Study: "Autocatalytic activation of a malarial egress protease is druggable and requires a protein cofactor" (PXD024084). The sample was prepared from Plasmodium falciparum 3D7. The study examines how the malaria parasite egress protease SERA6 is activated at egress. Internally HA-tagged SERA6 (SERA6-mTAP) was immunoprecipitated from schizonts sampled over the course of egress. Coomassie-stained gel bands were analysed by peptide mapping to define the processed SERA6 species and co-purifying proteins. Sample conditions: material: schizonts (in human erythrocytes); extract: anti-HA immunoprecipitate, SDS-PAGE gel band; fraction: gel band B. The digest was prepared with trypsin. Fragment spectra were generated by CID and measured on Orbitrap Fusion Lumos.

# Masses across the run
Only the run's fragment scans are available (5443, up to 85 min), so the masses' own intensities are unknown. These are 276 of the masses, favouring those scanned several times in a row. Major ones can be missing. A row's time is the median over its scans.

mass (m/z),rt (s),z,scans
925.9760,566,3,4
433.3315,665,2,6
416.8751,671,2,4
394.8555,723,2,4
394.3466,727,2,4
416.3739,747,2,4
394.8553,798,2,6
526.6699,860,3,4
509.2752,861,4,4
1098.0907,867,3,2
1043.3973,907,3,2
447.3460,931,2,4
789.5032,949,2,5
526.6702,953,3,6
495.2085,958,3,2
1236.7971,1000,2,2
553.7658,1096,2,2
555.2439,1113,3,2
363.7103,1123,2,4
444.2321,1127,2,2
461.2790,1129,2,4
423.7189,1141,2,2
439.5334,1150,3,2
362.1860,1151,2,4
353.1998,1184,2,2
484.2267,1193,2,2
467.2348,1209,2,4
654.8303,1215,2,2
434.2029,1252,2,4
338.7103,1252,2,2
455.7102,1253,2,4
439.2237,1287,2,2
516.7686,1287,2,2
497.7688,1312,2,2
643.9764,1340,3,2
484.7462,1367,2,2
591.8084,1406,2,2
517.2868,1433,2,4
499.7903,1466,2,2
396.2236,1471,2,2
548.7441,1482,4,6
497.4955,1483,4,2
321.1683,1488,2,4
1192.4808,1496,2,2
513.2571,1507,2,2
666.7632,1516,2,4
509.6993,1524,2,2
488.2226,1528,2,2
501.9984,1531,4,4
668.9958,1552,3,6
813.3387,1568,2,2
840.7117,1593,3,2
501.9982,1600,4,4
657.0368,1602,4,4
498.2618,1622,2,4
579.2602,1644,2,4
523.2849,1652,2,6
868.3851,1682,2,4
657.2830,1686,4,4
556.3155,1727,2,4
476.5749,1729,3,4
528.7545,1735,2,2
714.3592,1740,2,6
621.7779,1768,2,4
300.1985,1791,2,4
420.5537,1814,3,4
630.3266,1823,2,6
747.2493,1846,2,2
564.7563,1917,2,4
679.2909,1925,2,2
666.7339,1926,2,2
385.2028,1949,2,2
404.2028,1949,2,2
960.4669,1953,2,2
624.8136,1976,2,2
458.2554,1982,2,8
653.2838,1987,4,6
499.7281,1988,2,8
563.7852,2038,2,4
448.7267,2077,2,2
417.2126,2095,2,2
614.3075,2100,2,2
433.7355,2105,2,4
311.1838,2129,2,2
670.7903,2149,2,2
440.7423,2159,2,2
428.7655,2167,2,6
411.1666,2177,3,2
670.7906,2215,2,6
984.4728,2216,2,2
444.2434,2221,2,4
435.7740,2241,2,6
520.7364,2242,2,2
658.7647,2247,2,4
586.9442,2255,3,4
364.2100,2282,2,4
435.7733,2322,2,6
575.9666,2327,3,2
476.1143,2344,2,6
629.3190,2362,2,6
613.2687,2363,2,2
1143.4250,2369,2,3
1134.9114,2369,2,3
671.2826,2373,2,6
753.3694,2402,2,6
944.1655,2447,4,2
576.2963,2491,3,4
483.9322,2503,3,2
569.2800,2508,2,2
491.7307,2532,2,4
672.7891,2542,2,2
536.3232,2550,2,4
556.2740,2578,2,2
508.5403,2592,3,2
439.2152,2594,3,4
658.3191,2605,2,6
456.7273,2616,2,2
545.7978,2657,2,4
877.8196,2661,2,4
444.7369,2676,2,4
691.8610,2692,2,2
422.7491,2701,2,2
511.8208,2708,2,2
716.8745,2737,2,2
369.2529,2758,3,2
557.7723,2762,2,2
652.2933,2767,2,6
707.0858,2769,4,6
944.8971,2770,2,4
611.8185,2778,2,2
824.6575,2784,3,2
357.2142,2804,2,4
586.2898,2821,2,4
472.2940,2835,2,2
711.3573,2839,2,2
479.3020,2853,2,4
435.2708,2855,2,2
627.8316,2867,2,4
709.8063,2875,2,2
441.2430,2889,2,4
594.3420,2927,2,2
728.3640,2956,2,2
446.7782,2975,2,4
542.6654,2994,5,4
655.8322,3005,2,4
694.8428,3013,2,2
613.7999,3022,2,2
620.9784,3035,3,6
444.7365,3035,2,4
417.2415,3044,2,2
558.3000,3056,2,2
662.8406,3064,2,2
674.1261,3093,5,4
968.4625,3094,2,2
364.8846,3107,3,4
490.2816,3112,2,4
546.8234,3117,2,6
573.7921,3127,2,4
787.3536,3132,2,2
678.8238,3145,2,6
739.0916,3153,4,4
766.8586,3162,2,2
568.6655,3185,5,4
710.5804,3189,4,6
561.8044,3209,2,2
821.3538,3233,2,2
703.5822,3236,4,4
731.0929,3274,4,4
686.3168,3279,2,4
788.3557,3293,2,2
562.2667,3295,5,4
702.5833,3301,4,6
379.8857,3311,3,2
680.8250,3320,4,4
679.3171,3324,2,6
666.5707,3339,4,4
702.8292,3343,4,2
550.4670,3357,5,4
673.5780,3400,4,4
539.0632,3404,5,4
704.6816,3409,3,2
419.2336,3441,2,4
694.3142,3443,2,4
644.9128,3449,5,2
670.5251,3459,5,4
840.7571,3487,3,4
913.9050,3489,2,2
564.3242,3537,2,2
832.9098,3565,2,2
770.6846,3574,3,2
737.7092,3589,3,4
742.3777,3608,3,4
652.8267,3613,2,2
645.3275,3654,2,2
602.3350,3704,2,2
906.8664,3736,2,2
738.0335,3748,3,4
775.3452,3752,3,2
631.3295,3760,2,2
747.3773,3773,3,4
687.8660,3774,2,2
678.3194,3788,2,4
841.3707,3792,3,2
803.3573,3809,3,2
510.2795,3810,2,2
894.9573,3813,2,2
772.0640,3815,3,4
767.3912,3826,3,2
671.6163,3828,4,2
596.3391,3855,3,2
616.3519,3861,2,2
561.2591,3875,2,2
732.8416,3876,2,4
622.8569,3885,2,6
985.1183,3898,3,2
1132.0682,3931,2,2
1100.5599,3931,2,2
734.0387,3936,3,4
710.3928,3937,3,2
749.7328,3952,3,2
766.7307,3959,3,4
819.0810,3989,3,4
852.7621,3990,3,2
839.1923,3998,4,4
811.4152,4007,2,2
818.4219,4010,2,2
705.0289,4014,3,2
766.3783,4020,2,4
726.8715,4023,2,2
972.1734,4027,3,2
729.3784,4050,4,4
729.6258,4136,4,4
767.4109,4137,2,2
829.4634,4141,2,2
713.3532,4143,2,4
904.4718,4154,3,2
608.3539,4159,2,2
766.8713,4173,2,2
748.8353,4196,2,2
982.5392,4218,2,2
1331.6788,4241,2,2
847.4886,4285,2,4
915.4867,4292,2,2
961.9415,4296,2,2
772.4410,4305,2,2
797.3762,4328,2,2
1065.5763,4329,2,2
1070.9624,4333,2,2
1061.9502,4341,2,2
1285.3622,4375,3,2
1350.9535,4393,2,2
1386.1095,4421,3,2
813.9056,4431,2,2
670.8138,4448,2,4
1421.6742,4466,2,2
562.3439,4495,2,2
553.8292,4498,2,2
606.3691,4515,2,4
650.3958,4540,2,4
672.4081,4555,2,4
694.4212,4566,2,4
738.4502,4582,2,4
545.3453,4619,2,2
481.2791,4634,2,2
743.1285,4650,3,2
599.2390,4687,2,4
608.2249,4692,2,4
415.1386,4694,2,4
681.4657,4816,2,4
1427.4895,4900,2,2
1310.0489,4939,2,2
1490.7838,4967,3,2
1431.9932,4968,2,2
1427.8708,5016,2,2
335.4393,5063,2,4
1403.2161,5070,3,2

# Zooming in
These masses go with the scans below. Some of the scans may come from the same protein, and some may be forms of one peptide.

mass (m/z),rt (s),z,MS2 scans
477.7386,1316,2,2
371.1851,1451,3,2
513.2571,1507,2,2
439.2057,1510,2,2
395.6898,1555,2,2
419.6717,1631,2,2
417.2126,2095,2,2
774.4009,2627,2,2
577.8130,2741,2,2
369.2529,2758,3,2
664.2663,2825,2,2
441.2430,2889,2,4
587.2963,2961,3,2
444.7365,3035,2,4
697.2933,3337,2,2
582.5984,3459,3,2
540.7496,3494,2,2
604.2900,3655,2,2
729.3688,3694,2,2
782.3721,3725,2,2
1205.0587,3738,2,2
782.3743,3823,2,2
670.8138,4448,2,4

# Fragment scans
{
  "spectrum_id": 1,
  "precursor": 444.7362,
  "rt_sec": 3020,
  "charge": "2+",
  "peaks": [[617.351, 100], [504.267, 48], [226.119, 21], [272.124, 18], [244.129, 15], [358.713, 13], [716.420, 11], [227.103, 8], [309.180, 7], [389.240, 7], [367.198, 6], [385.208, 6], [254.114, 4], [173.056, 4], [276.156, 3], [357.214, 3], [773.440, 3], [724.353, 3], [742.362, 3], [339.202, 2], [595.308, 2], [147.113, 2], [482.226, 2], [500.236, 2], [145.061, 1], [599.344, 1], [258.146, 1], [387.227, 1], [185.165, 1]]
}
Suggested sequence: N(+0.98)GVIDLEK
Confidence: 0.99
Other possibilities: none
Identified fragments: 147.113 is y1 +K; 276.156 is y2 +E; 389.240 is y3 +L; 504.267 is y4 +D; 617.351 is y5 +I; 309.180 is y5 2+; 716.420 is y6 +V; 358.713 is y6 2+; 773.440 is y7 +G; 387.227 is y7 2+; 173.056 is b2 +N(+0.98)G; 272.124 is b3 +V; 385.208 is b4 +I; 500.236 is b5 +D; 742.362 is b7 +LE; 258.146 is y2-H2O; 599.344 is y5-H2O; 254.114 is b3-H2O; 367.198 is b4-H2O; 482.226 is b5-H2O; 595.308 is b6-H2O; 724.353 is b7-H2O; 145.061 is a2; 244.129 is a3; 357.214 is a4

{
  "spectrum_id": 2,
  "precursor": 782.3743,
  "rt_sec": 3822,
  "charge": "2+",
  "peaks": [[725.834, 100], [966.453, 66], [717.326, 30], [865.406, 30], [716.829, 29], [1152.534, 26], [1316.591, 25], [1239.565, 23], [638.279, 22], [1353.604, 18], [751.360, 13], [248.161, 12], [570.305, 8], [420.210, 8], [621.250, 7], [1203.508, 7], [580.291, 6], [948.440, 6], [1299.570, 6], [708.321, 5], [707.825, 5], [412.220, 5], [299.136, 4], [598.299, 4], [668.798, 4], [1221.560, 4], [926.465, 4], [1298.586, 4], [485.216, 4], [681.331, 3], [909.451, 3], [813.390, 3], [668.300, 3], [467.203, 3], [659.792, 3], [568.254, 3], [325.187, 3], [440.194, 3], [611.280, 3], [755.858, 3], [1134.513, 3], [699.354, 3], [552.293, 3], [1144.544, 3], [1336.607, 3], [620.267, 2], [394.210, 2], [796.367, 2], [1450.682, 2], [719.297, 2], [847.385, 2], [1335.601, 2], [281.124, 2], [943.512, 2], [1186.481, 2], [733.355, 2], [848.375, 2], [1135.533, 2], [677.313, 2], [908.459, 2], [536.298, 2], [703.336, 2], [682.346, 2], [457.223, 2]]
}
Suggested sequence: LPNSWTNLW(+31.99)GDTK
Confidence: 0.90
Other possibilities: none
Identified fragments: 248.161 is y2 +TK; 420.210 is y4 +GD; 638.279 is y5 +W(+31.99); 751.360 is y6 +L; 865.406 is y7 +N; 966.453 is y8 +T; 1152.534 is y9 +W; 1239.565 is y10 +S; 1353.604 is y11 +N; 677.313 is y11 2+; 725.834 is y12 2+ +P; 325.187 is b3 +LPN; 412.220 is b4 +S; 598.299 is b5 +W; 699.354 is b6 +T; 813.390 is b7 +N; 1144.544 is b9 +LW(+31.99); 1316.591 is b11 +GD; 620.267 is y5-H2O; 621.250 is y5-NH3; 733.355 is y6-H2O; 848.375 is y7-NH3; 948.440 is y8-H2O; 1134.513 is y9-H2O; 568.254 is y9-NH3 2+; 1221.560 is y10-H2O; 611.280 is y10-H2O 2+; 1335.601 is y11-H2O; 668.300 is y11-H2O 2+; 668.798 is y11-NH3 2+; 716.829 is y12-H2O 2+; 717.326 is y12-NH3 2+; 394.210 is b4-H2O; 580.291 is b5-H2O; 681.331 is b6-H2O; 796.367 is b7-NH3; 908.459 is b8-H2O; 909.451 is b8-NH3; 1298.586 is b11-H2O; 1299.570 is b11-NH3; 570.305 is a5; 281.124 is int PNS-H2O; 299.136 is int PNS; 485.216 is int PNSW; 1336.607 is y11-H2O isotope

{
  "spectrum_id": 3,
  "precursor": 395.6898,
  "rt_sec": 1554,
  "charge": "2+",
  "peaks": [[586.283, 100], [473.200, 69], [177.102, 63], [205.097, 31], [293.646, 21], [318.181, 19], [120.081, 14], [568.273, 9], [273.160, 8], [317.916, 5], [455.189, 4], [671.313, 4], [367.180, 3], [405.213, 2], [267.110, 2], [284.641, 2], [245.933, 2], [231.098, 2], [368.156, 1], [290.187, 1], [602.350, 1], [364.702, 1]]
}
Suggested sequence: GFISHET
Confidence: 0.99
Other possibilities: none
Identified fragments: 473.200 is y4; 586.283 is y5 +I; 293.646 is y5 2+; 367.180 is y6 2+ +F; 205.097 is b2 +GF; 318.181 is b3 +I; 405.213 is b4 +S; 671.313 is b6 +HE; 231.098 is y2-H2O; 368.156 is y3-H2O; 455.189 is y4-H2O; 568.273 is y5-H2O; 284.641 is y5-H2O 2+; 177.102 is a2; 290.187 is a3; 267.110 is int HE; 120.081 is imm F

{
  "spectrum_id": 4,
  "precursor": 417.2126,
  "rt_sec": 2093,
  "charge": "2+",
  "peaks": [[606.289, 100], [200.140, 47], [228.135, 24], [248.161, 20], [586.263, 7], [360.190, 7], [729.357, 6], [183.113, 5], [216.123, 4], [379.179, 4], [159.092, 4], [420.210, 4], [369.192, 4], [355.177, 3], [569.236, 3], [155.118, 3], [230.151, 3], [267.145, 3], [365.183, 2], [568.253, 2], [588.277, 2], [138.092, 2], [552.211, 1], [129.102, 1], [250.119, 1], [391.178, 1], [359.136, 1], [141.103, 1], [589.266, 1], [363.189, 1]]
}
Against scan 2, this peptide measures about 730.32 Da lighter. Shared peaks include scan 2's y2 and y4. Shifted by that mass: that scan's b11 to 586.263 (b5 here).
Suggested sequence: NLWGDTK
Confidence: 0.99
Other possibilities: none
Identified fragments: 248.161 is y2 +TK; 363.189 is y3 +D; 420.210 is y4 +G; 606.289 is y5 +W; 360.190 is y6 2+ +L; 228.135 is b2 +NL; 586.263 is b5 +WGD; 129.102 is y1-H2O; 230.151 is y2-H2O; 588.277 is y5-H2O; 589.266 is y5-NH3; 568.253 is b5-H2O; 569.236 is b5-NH3; 200.140 is a2; 359.136 is int WGD; 159.092 is imm W

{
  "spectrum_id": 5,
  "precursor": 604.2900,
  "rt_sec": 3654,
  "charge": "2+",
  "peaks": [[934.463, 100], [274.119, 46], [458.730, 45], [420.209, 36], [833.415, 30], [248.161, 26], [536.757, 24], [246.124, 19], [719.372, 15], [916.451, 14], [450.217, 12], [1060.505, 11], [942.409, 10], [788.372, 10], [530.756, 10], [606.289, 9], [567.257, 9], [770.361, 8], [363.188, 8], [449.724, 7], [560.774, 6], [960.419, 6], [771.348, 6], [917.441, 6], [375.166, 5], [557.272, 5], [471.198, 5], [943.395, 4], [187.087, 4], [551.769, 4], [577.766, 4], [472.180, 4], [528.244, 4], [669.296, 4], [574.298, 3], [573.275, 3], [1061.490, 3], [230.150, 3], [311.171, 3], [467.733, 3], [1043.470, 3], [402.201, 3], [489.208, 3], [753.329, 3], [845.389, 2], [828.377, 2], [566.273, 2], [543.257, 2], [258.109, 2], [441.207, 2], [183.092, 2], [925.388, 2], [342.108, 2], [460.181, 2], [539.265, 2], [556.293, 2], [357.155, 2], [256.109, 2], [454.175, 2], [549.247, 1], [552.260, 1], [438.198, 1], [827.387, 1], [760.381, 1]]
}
Relative to scan 4, this peptide measures about 374.15 Da heavier. Recurring here: that scan's y2, y3, y4 and y5. Shifted by that mass: scan 4's b5 to 960.419 (b8 here).
Suggested sequence: SWTNLWGDTK
Confidence: 0.99
Other possibilities: none
Identified fragments: 248.161 is y2 +TK; 363.188 is y3 +D; 420.209 is y4 +G; 606.289 is y5 +W; 719.372 is y6 +L; 833.415 is y7 +N; 934.463 is y8 +T; 467.733 is y8 2+; 560.774 is y9 2+ +W; 274.119 is b2 +SW; 375.166 is b3 +T; 489.208 is b4 +N; 788.372 is b6 +LW; 845.389 is b7 +G; 960.419 is b8 +D; 230.150 is y2-H2O; 402.201 is y4-H2O; 916.451 is y8-H2O; 917.441 is y8-NH3; 458.730 is y8-H2O 2+; 551.769 is y9-H2O 2+; 552.260 is y9-NH3 2+; 256.109 is b2-H2O; 357.155 is b3-H2O; 471.198 is b4-H2O; 472.180 is b4-NH3; 770.361 is b6-H2O; 771.348 is b6-NH3; 827.387 is b7-H2O; 942.409 is b8-H2O; 943.395 is b8-NH3; 246.124 is a2; 760.381 is a6; 460.181 is int WGDT

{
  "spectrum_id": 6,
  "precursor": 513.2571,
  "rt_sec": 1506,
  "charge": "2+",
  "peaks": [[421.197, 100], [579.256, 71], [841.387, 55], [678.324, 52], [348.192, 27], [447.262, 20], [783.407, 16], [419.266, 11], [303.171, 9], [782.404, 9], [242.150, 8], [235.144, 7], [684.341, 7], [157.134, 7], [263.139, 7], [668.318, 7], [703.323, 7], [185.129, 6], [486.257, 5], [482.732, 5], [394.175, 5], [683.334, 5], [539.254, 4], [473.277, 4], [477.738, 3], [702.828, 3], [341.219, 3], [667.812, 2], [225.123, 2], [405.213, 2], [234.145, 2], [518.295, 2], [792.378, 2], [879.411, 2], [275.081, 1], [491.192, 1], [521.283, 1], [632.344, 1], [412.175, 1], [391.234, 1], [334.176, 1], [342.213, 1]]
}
Suggested sequence: ALYVANC(+57.02)SK
Confidence: 0.99
Other possibilities: none
Identified fragments: 234.145 is y2 +SK; 394.175 is y3 +C(+57.02); 579.256 is y5 +AN; 678.324 is y6 +V; 841.387 is y7 +Y; 421.197 is y7 2+; 477.738 is y8 2+ +L; 185.129 is b2 +AL; 348.192 is b3 +Y; 447.262 is b4 +V; 518.295 is b5 +A; 632.344 is b6 +N; 792.378 is b7 +C(+57.02); 879.411 is b8 +S; 491.192 is y4-NH3; 157.134 is a2; 419.266 is a4; 235.144 is int YV-CO; 263.139 is int YV; 275.081 is int NC(+57.02); 334.176 is int YVA

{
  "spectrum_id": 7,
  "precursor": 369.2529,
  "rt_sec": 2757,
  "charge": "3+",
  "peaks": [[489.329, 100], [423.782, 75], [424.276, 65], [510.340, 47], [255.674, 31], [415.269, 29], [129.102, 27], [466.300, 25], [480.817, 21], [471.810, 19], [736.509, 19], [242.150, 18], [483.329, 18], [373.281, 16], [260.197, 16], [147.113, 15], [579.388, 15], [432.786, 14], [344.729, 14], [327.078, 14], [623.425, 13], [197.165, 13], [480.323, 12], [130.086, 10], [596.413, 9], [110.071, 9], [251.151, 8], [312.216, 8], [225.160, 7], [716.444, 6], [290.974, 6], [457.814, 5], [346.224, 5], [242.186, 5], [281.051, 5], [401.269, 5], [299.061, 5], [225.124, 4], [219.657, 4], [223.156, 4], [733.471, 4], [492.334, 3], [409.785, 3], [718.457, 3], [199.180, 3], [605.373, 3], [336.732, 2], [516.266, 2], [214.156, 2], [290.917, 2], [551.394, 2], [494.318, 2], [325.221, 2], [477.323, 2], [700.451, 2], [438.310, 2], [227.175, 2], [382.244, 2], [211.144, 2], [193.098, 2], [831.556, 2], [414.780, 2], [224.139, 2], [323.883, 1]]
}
Suggested sequence: KIQILHILK
Confidence: 0.99
Other possibilities: none
Identified fragments: 147.113 is y1 +K; 260.197 is y2 +L; 373.281 is y3 +I; 510.340 is y4 +H; 255.674 is y4 2+; 623.425 is y5 +L; 312.216 is y5 2+; 736.509 is y6 +I; 432.786 is y7 2+ +Q; 489.329 is y8 2+ +I; 242.186 is b2 +KI; 483.329 is b4 +QI; 596.413 is b5 +L; 733.471 is b6 +H; 423.782 is b7 2+ +I; 480.323 is b8 2+ +L; 129.102 is y1-H2O; 130.086 is y1-NH3; 424.276 is y7-NH3 2+; 480.817 is y8-NH3 2+; 225.160 is b2-NH3; 466.300 is b4-NH3; 579.388 is b5-NH3; 716.444 is b6-NH3; 414.780 is b7-H2O 2+; 415.269 is b7-NH3 2+; 471.810 is b8-NH3 2+; 199.180 is int IL-CO; 214.156 is int IQ-CO; 223.156 is int LH-CO; 227.175 is int IL; 242.150 is int IQ; 251.151 is int LH; 110.071 is imm H

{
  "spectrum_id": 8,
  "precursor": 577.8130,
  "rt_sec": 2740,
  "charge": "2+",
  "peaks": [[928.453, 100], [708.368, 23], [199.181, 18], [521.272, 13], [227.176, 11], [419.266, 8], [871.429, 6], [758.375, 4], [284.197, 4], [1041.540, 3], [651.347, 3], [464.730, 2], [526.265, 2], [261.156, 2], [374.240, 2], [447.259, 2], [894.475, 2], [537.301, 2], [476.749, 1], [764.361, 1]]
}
Suggested sequence: IIGYGNYINK
Confidence: 0.99
Other possibilities: none
Identified fragments: 261.156 is y2 +NK; 374.240 is y3 +I; 537.301 is y4 +Y; 651.347 is y5 +N; 708.368 is y6 +G; 871.429 is y7 +Y; 928.453 is y8 +G; 464.730 is y8 2+; 1041.540 is y9 +I; 521.272 is y9 2+; 227.176 is b2 +II; 284.197 is b3 +G; 447.259 is b4 +Y; 894.475 is b8; 764.361 is b7-NH3; 199.181 is a2; 419.266 is a4

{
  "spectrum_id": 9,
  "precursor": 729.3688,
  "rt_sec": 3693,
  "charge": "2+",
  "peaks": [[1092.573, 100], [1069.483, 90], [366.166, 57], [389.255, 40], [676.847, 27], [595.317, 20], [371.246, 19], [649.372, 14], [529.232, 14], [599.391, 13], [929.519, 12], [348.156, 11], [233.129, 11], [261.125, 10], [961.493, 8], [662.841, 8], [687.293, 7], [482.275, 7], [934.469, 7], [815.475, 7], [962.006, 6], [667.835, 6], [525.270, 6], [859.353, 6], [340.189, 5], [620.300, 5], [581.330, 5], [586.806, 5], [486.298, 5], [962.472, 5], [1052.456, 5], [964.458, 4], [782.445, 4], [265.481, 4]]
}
Suggested sequence: KFLPLESNYPYS
Confidence: 0.99
Other possibilities: none
Identified fragments: 366.166 is y3 +PYS; 529.232 is y4 +Y; 859.353 is y7 +ESN; 1069.483 is y9 +PL; 389.255 is b3 +KFL; 486.298 is b4 +P; 599.391 is b5 +L; 815.475 is b7 +ES; 929.519 is b8 +N; 1092.573 is b9 +Y; 595.317 is b10 2+ +P; 676.847 is b11 2+ +Y; 348.156 is y3-H2O; 1052.456 is y9-NH3; 371.246 is b3-H2O; 586.806 is b10-NH3 2+; 667.835 is b11-H2O 2+; 233.129 is int YP-CO; 261.125 is int YP; 340.189 is int PLE

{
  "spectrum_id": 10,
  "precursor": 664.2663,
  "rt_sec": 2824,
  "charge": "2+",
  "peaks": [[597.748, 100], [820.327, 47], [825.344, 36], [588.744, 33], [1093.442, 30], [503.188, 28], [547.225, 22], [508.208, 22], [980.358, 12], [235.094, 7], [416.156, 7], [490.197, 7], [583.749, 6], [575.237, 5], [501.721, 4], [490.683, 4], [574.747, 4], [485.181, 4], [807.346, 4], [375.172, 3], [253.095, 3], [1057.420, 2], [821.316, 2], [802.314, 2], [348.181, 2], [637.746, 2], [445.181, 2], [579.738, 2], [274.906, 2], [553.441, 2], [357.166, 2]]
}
Suggested sequence: DHYSPGYC(+57.02)LTD
Confidence: 0.99
Other possibilities: none
Identified fragments: 235.094 is y2 +TD; 508.208 is y4 +C(+57.02)L; 825.344 is y7 +PGY; 253.095 is b2 +DH; 416.156 is b3 +Y; 503.188 is b4 +S; 820.327 is b7 +PGY; 980.358 is b8 +C(+57.02); 490.683 is b8 2+; 1093.442 is b9 +L; 547.225 is b9 2+; 597.748 is b10 2+ +T; 490.197 is y4-H2O; 485.181 is b4-H2O; 802.314 is b7-H2O; 588.744 is b10-H2O 2+; 375.172 is int C(+57.02)LT

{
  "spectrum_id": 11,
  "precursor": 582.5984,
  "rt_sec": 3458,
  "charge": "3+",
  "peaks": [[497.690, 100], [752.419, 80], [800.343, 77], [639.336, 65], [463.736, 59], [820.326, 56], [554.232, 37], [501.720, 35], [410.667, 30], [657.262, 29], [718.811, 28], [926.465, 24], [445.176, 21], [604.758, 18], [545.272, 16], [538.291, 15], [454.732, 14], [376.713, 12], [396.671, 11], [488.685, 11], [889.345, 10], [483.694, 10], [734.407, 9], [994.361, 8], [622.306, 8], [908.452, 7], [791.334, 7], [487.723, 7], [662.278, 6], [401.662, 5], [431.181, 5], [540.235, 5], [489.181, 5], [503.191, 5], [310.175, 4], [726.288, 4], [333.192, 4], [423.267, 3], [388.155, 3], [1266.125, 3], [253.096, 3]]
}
Against scan 10, this peptide measures about 418.26 Da heavier. Recurring here: scan 10's b2, b4 and b7. Shifted by that mass: scan 10's y4 to 926.465 (y7 here).
Suggested sequence: DHYSPGYC(+71.04)LTDLYK
Confidence: 0.90
Other possibilities: none
Identified fragments: 310.175 is y2 +YK; 538.291 is y4 +DL; 639.336 is y5 +T; 752.419 is y6 +L; 376.713 is y6 2+; 926.465 is y7 +C(+71.04); 463.736 is y7 2+; 545.272 is y8 2+ +Y; 622.306 is y10 2+ +PG; 253.096 is b2 +DH; 503.191 is b4 +YS; 657.262 is b6 +PG; 820.326 is b7 +Y; 410.667 is b7 2+; 497.690 is b8 2+ +C(+71.04); 554.232 is b9 2+ +L; 604.758 is b10 2+ +T; 718.811 is b12 2+ +DL; 800.343 is b13 2+ +Y; 734.407 is y6-H2O; 908.452 is y7-H2O; 454.732 is y7-H2O 2+; 401.662 is b7-H2O 2+; 488.685 is b8-H2O 2+; 791.334 is b13-H2O 2+

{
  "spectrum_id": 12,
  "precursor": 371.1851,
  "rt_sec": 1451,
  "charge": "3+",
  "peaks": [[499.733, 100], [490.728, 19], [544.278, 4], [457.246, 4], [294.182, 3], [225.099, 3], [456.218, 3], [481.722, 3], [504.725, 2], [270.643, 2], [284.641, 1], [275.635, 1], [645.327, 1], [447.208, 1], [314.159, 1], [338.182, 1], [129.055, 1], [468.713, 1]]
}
Suggested sequence: ISHETSYFK
Confidence: 0.99
Other possibilities: none
Identified fragments: 294.182 is y2 +FK; 457.246 is y3 +Y; 544.278 is y4 +S; 645.327 is y5 +T; 456.218 is y7 2+ +HE; 499.733 is y8 2+ +S; 338.182 is b3 +ISH; 284.641 is b5 2+ +ET; 314.159 is y5-H2O 2+; 447.208 is y7-H2O 2+; 490.728 is y8-H2O 2+; 275.635 is b5-H2O 2+; 225.099 is int SH

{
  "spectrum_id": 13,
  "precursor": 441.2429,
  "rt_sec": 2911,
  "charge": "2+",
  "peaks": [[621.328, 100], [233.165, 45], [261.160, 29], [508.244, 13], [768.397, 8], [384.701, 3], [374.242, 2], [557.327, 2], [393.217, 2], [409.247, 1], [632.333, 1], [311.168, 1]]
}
Suggested sequence: LFIDM(+15.99)VK
Confidence: 0.99
Other possibilities: none
Identified fragments: 393.217 is y3 +M(+15.99)VK; 508.244 is y4 +D; 621.328 is y5 +I; 311.168 is y5 2+; 768.397 is y6 +F; 384.701 is y6 2+; 261.160 is b2 +LF; 374.242 is b3 +I; 557.327 is y5-CH4SO; 233.165 is a2; 409.247 is prec-CH4SO 2+

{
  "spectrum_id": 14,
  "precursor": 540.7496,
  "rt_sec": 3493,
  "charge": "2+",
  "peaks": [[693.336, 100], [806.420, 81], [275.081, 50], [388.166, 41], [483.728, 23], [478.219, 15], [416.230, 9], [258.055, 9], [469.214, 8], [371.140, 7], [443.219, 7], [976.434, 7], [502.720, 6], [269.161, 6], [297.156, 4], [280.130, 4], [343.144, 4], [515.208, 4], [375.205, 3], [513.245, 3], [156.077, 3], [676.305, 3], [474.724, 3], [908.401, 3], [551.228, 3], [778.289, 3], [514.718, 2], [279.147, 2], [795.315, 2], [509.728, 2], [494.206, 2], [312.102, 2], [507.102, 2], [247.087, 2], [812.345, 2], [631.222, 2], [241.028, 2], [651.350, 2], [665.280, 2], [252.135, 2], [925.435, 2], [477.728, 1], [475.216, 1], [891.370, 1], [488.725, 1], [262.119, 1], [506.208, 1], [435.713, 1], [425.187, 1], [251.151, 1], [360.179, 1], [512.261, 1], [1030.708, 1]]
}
Suggested sequence: NC(+57.02)LYNFIH
Confidence: 0.99
Other possibilities: none
Identified fragments: 156.077 is y1 +H; 269.161 is y2 +I; 416.230 is y3 +F; 693.336 is y5 +YN; 806.420 is y6 +L; 483.728 is y7 2+ +C(+57.02); 275.081 is b2 +NC(+57.02); 388.166 is b3 +L; 551.228 is b4 +Y; 812.345 is b6 +NF; 251.151 is y2-H2O; 512.261 is y4-H2O; 513.245 is y4-NH3; 676.305 is y5-NH3; 475.216 is y7-NH3 2+; 258.055 is b2-NH3; 371.140 is b3-NH3; 795.315 is b6-NH3; 908.401 is b7-NH3; 247.087 is a2; 262.119 is int NF; 375.205 is int NFI

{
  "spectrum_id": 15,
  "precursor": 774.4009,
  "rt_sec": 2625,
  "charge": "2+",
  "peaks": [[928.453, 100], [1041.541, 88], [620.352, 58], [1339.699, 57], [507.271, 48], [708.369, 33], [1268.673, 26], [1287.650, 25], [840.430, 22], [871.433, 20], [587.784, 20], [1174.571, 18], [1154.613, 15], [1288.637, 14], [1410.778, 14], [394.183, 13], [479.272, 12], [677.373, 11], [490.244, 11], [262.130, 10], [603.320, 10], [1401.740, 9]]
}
Relative to scan 8, this peptide measures about 393.18 Da heavier. The peaks in common include scan 8's y6, y7, y8 and y9. Moved by the same mass: scan 8's b2 to 620.352 (b6 here), b3 to 677.373 (b7 here), b4 to 840.430 (b8 here), b8 to 1287.650 (b12 here).
Suggested sequence: HAANIIGYGNYINK
Confidence: 0.99
Other possibilities: none
Identified fragments: 708.369 is y6; 871.433 is y7 +Y; 928.453 is y8 +G; 1041.541 is y9 +I; 1154.613 is y10 +I; 1268.673 is y11 +N; 1339.699 is y12 +A; 394.183 is b4; 507.271 is b5 +I; 620.352 is b6 +I; 677.373 is b7 +G; 840.430 is b8 +Y; 1174.571 is b11 +GNY; 587.784 is b11 2+; 1287.650 is b12 +I; 262.130 is b3-H2O; 490.244 is b5-NH3; 603.320 is b6-NH3; 479.272 is a5

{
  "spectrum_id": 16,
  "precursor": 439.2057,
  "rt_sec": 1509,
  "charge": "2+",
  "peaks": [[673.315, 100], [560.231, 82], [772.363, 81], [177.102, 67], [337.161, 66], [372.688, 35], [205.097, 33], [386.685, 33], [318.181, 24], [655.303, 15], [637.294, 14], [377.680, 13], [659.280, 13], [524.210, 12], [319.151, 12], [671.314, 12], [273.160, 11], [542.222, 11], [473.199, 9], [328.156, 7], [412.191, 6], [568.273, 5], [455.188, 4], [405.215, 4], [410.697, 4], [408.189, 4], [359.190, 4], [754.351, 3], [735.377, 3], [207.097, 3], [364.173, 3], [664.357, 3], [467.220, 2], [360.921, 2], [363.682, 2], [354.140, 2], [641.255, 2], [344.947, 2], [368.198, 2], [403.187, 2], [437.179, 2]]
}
Against scan 3, the neutral mass is about 87.03 Da heavier. Recurring here: that scan's b2, b3, b4 and b6. Shifted by that mass, divided by the ion's charge: scan 3's y4 to 560.231 (y5 here), y5 to 673.315 (y6 here), y5 2+ to 337.161 (y6 2+ here), y6 2+ to 410.697 (y7 2+ here).
Suggested sequence: GFISHETS
Confidence: 0.99
Other possibilities: none
Identified fragments: 207.097 is y2 +TS; 473.199 is y4 +HE; 560.231 is y5 +S; 673.315 is y6 +I; 337.161 is y6 2+; 410.697 is y7 2+ +F; 205.097 is b2 +GF; 318.181 is b3 +I; 405.215 is b4 +S; 671.314 is b6 +HE; 772.363 is b7 +T; 386.685 is b7 2+; 455.188 is y4-H2O; 542.222 is y5-H2O; 655.303 is y6-H2O; 328.156 is y6-H2O 2+; 754.351 is b7-H2O; 377.680 is b7-H2O 2+; 177.102 is a2; 354.140 is int SHE

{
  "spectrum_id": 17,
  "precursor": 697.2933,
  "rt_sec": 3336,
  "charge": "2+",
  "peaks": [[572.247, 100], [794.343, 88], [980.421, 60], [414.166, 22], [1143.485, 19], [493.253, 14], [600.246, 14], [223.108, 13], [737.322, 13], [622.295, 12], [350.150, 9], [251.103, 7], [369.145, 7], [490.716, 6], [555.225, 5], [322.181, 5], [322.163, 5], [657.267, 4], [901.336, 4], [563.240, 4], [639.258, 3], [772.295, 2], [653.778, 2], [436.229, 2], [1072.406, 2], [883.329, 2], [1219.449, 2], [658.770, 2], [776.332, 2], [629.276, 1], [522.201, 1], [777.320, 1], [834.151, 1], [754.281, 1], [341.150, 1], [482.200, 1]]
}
Suggested sequence: SYYWGDEGNFR
Confidence: 0.99
Other possibilities: none
Identified fragments: 436.229 is y3 +NFR; 493.253 is y4 +G; 622.295 is y5 +E; 737.322 is y6 +D; 794.343 is y7 +G; 980.421 is y8 +W; 490.716 is y8 2+; 1143.485 is y9 +Y; 572.247 is y9 2+; 653.778 is y10 2+ +Y; 251.103 is b2 +SY; 414.166 is b3 +Y; 600.246 is b4 +W; 657.267 is b5 +G; 772.295 is b6 +D; 901.336 is b7 +E; 1072.406 is b9 +GN; 776.332 is y7-H2O; 777.320 is y7-NH3; 482.200 is y8-NH3 2+; 563.240 is y9-H2O 2+; 639.258 is b5-H2O; 754.281 is b6-H2O; 883.329 is b7-H2O; 223.108 is a2; 629.276 is a5; 350.150 is int YW; 522.201 is int YWGD

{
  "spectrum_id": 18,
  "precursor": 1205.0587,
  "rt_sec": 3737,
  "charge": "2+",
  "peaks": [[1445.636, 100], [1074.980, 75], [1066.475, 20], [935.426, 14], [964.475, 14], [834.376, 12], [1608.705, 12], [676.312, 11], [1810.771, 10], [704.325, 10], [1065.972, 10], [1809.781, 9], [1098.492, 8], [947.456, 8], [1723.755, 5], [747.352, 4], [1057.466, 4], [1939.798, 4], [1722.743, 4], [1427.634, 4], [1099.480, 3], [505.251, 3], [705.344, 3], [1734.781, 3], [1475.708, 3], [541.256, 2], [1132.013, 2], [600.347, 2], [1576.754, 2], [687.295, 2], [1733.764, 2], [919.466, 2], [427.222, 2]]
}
Suggested sequence: FLPLESNYPYSYTSAGNSC(+71.04)PK
Confidence: 0.70
Other possibilities: anything else - 0.30
Identified fragments: 505.251 is y4; 676.312 is y6 +GN; 747.352 is y7 +A; 834.376 is y8 +S; 935.426 is y9 +T; 1098.492 is y10 +Y; 1445.636 is y13 +PYS; 1608.705 is y14 +Y; 1722.743 is y15 +N; 1809.781 is y16 +S; 1074.980 is y19 2+ +PLE; 600.347 is b5; 964.475 is b8 +SNY; 1427.634 is y13-H2O; 1065.972 is y19-H2O 2+; 1066.475 is y19-NH3 2+; 947.456 is b8-NH3; 427.222 is int PLES; 704.325 is int PLESNY; 1723.755 is y15 isotope; 1810.771 is y16 isotope

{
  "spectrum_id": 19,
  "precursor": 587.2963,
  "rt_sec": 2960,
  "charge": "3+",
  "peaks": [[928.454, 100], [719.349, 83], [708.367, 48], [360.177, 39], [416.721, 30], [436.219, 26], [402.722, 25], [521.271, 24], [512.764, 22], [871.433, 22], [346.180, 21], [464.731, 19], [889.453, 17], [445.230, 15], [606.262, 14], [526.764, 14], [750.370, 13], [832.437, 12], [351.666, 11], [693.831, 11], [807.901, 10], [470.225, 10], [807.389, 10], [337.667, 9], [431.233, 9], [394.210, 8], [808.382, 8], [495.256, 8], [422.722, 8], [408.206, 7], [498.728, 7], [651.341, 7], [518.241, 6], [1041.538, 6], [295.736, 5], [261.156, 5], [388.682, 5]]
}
Compared with scan 15, the neutral mass is about 212.08 Da heavier. The peaks in common include scan 15's y6, y7, y8 and y9. Moved by the same mass, divided by the ion's charge: that scan's b4 to 606.262 (b6 here), b5 to 719.349 (b7 here), b6 to 832.437 (b8 here), b7 to 889.453 (b9 here), b11 2+ to 693.831 (b13 2+ here).
Suggested sequence: PDHAANIIGYGNYINK
Confidence: 0.99
Other possibilities: none
Identified fragments: 261.156 is y2 +NK; 651.341 is y5 +NYI; 708.367 is y6 +G; 871.433 is y7 +Y; 436.219 is y7 2+; 928.454 is y8 +G; 464.731 is y8 2+; 1041.538 is y9 +I; 521.271 is y9 2+; 606.262 is b6; 719.349 is b7 +I; 360.177 is b7 2+; 832.437 is b8 +I; 416.721 is b8 2+; 889.453 is b9 +G; 445.230 is b9 2+; 526.764 is b10 2+ +Y; 693.831 is b13 2+ +GNY; 750.370 is b14 2+ +I; 807.389 is b15 2+ +N; 512.764 is y9-NH3 2+; 351.666 is b7-NH3 2+; 408.206 is b8-NH3 2+

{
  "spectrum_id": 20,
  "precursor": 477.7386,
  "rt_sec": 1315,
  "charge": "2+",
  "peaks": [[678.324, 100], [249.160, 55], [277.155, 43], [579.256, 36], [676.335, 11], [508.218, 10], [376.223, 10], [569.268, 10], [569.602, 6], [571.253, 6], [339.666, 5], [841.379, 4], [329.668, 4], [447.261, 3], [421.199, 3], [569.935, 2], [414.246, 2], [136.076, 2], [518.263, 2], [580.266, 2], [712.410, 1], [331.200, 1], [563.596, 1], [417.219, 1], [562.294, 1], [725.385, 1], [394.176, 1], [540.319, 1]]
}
Against scan 6, this peptide measures about 71.04 Da lighter. Shared peaks include scan 6's y3, y5, y6, y7 and y7 2+. Moved by the same mass: that scan's b3 to 277.155 (b2 here), b4 to 376.223 (b3 here), b5 to 447.261 (b4 here).
Suggested sequence: LYVANC(+57.02)SK
Confidence: 0.99
Other possibilities: none
Identified fragments: 394.176 is y3 +C(+57.02)SK; 508.218 is y4 +N; 579.256 is y5 +A; 678.324 is y6 +V; 339.666 is y6 2+; 841.379 is y7 +Y; 421.199 is y7 2+; 277.155 is b2 +LY; 376.223 is b3 +V; 447.261 is b4 +A; 249.160 is a2; 136.076 is imm Y

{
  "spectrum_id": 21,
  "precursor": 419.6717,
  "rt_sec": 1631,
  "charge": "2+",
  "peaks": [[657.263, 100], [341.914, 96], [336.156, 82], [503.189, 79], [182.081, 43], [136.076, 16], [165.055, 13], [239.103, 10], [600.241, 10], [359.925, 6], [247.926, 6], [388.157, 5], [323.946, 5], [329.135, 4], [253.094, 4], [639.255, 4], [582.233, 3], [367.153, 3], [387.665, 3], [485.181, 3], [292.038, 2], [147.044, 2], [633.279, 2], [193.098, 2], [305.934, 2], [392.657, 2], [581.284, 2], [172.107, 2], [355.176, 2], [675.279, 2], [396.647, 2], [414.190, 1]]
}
Compared with scan 10, the neutral mass is about 489.19 Da lighter. Recurring here: that scan's b2 and b4. Moved by the same mass: scan 10's y7 to 336.156 (y3 here).
Suggested sequence: DHYSPGY
Confidence: 0.90
Other possibilities: none
Identified fragments: 182.081 is y1 +Y; 239.103 is y2 +G; 336.156 is y3 +P; 253.094 is b2 +DH; 503.189 is b4 +YS; 600.241 is b5 +P; 657.263 is b6 +G; 329.135 is b6 2+; 485.181 is b4-H2O; 582.233 is b5-H2O; 639.255 is b6-H2O; 136.076 is imm Y

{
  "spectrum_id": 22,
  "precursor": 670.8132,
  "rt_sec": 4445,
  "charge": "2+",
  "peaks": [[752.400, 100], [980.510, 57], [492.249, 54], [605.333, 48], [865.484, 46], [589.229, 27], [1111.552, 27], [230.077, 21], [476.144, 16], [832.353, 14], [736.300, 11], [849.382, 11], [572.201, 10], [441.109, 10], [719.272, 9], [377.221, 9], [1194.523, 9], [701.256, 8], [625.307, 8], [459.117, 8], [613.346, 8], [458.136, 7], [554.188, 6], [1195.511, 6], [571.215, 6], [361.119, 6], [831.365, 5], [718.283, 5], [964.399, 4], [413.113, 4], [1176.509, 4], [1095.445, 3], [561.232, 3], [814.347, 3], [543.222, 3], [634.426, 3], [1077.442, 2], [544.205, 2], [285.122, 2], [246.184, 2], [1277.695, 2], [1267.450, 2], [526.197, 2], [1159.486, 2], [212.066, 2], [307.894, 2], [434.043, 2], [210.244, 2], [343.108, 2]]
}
Suggested sequence: N(+0.98)NMDLFIDMVK
Confidence: 0.60
Other possibilities: NN(+0.98)MDLFIDMVK - 0.40
The doubt is over which residue is modified.
Identified fragments under the best match: 246.184 is y2 +VK; 377.221 is y3 +M; 492.249 is y4 +D; 605.333 is y5 +I; 752.400 is y6 +F; 865.484 is y7 +L; 980.510 is y8 +D; 1111.552 is y9 +M; 230.077 is b2 +N(+0.98)N; 361.119 is b3 +M; 476.144 is b4 +D; 589.229 is b5 +L; 736.300 is b6 +F; 849.382 is b7 +I; 964.399 is b8 +D; 1095.445 is b9 +M; 1194.523 is b10 +V; 212.066 is b2-H2O; 343.108 is b3-H2O; 458.136 is b4-H2O; 459.117 is b4-NH3; 571.215 is b5-H2O; 572.201 is b5-NH3; 718.283 is b6-H2O; 719.272 is b6-NH3; 831.365 is b7-H2O; 832.353 is b7-NH3; 1077.442 is b9-H2O; 1176.509 is b10-H2O; 561.232 is a5

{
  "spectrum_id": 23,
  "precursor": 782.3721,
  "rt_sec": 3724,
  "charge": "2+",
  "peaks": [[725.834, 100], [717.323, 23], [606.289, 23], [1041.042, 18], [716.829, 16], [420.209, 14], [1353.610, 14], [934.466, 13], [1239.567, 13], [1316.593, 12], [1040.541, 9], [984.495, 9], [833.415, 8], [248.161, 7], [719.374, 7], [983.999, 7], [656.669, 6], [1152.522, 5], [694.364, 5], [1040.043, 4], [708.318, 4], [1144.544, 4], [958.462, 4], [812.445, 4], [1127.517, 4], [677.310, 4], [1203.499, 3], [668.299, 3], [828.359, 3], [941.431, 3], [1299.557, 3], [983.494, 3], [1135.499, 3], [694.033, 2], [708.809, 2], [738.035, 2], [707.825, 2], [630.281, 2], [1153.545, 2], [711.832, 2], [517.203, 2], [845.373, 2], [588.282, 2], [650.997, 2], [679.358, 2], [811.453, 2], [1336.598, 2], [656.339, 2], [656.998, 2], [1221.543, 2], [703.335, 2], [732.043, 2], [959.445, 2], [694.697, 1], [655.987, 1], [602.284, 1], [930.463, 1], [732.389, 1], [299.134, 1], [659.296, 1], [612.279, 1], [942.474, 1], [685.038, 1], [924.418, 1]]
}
Same precursor as scan 2, but 2 min earlier. A modification may sit on another residue here, which would move the fragments between the two sites. Shared peaks include that scan's b9, b11, y2, y4, y10, y11, y11 2+ and y12 2+.
Suggested sequence: LPNSW(+31.99)TNLWGDTK
Confidence: 0.90
Other possibilities: none
Identified fragments: 248.161 is y2 +TK; 420.209 is y4 +GD; 606.289 is y5 +W; 719.374 is y6 +L; 833.415 is y7 +N; 934.466 is y8 +T; 1239.567 is y10 +SW(+31.99); 1353.610 is y11 +N; 677.310 is y11 2+; 725.834 is y12 2+ +P; 845.373 is b7; 958.462 is b8 +L; 1144.544 is b9 +W; 1316.593 is b11 +GD; 588.282 is y5-H2O; 1135.499 is y9-NH3; 668.299 is y11-H2O 2+; 716.829 is y12-H2O 2+; 717.323 is y12-NH3 2+; 612.279 is b5-H2O; 828.359 is b7-NH3; 941.431 is b8-NH3; 1127.517 is b9-NH3; 1299.557 is b11-NH3; 930.463 is a8; 299.134 is int PNS; 517.203 is int PNSW(+31.99)

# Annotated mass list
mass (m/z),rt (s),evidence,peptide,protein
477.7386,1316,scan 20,LYVANC(+57.02)SK,SERA6
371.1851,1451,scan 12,ISHETSYFK,SERA6
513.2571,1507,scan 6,ALYVANC(+57.02)SK,SERA6
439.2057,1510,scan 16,GFISHETS,SERA6
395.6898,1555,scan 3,GFISHET,SERA6
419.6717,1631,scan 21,DHYSPGY,SERA6
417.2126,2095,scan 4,NLWGDTK,SERA6
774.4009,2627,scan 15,HAANIIGYGNYINK,SERA6
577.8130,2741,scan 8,IIGYGNYINK,SERA6
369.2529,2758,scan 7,KIQILHILK,SERA6
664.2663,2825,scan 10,DHYSPGYC(+57.02)LTD,SERA6
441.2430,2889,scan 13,LFIDM(+15.99)VK,SERA6
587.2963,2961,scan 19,PDHAANIIGYGNYINK,SERA6
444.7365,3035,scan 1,N(+0.98)GVIDLEK,SERA6
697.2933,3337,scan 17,SYYWGDEGNFR,SERA6
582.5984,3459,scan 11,DHYSPGYC(+71.04)LTDLYK,SERA6
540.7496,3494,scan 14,NC(+57.02)LYNFIH,SERA6
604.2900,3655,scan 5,SWTNLWGDTK,SERA6
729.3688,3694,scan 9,KFLPLESNYPYS,SERA6
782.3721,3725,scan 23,LPNSW(+31.99)TNLWGDTK,SERA6
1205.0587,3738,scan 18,FLPLESNYPYSYTSAGNSC(+71.04)PK (uncertain),"SERA6, if the peptide is right"
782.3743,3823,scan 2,LPNSWTNLW(+31.99)GDTK,SERA6
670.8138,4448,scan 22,N(+0.98)NMDLFIDMVK (site uncertain),SERA6

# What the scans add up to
- Scans 1, 2, 3, 4, 5, 6, 7, 8, 9, 10, 11, 12, 13, 14, 15, 16, 17, 19, 20, 21, 22 and 23: 21 peptides of Serine-repeat antigen protein 6 (SERA6, Q9TY96). These scans cover residues 590-597, 669-677, 701-712, 723-735, 750-771, 808-823, 838-848, 856-863, 948-956 and 1009-1022 of its 1031 residues. Scan 18 may belong here too.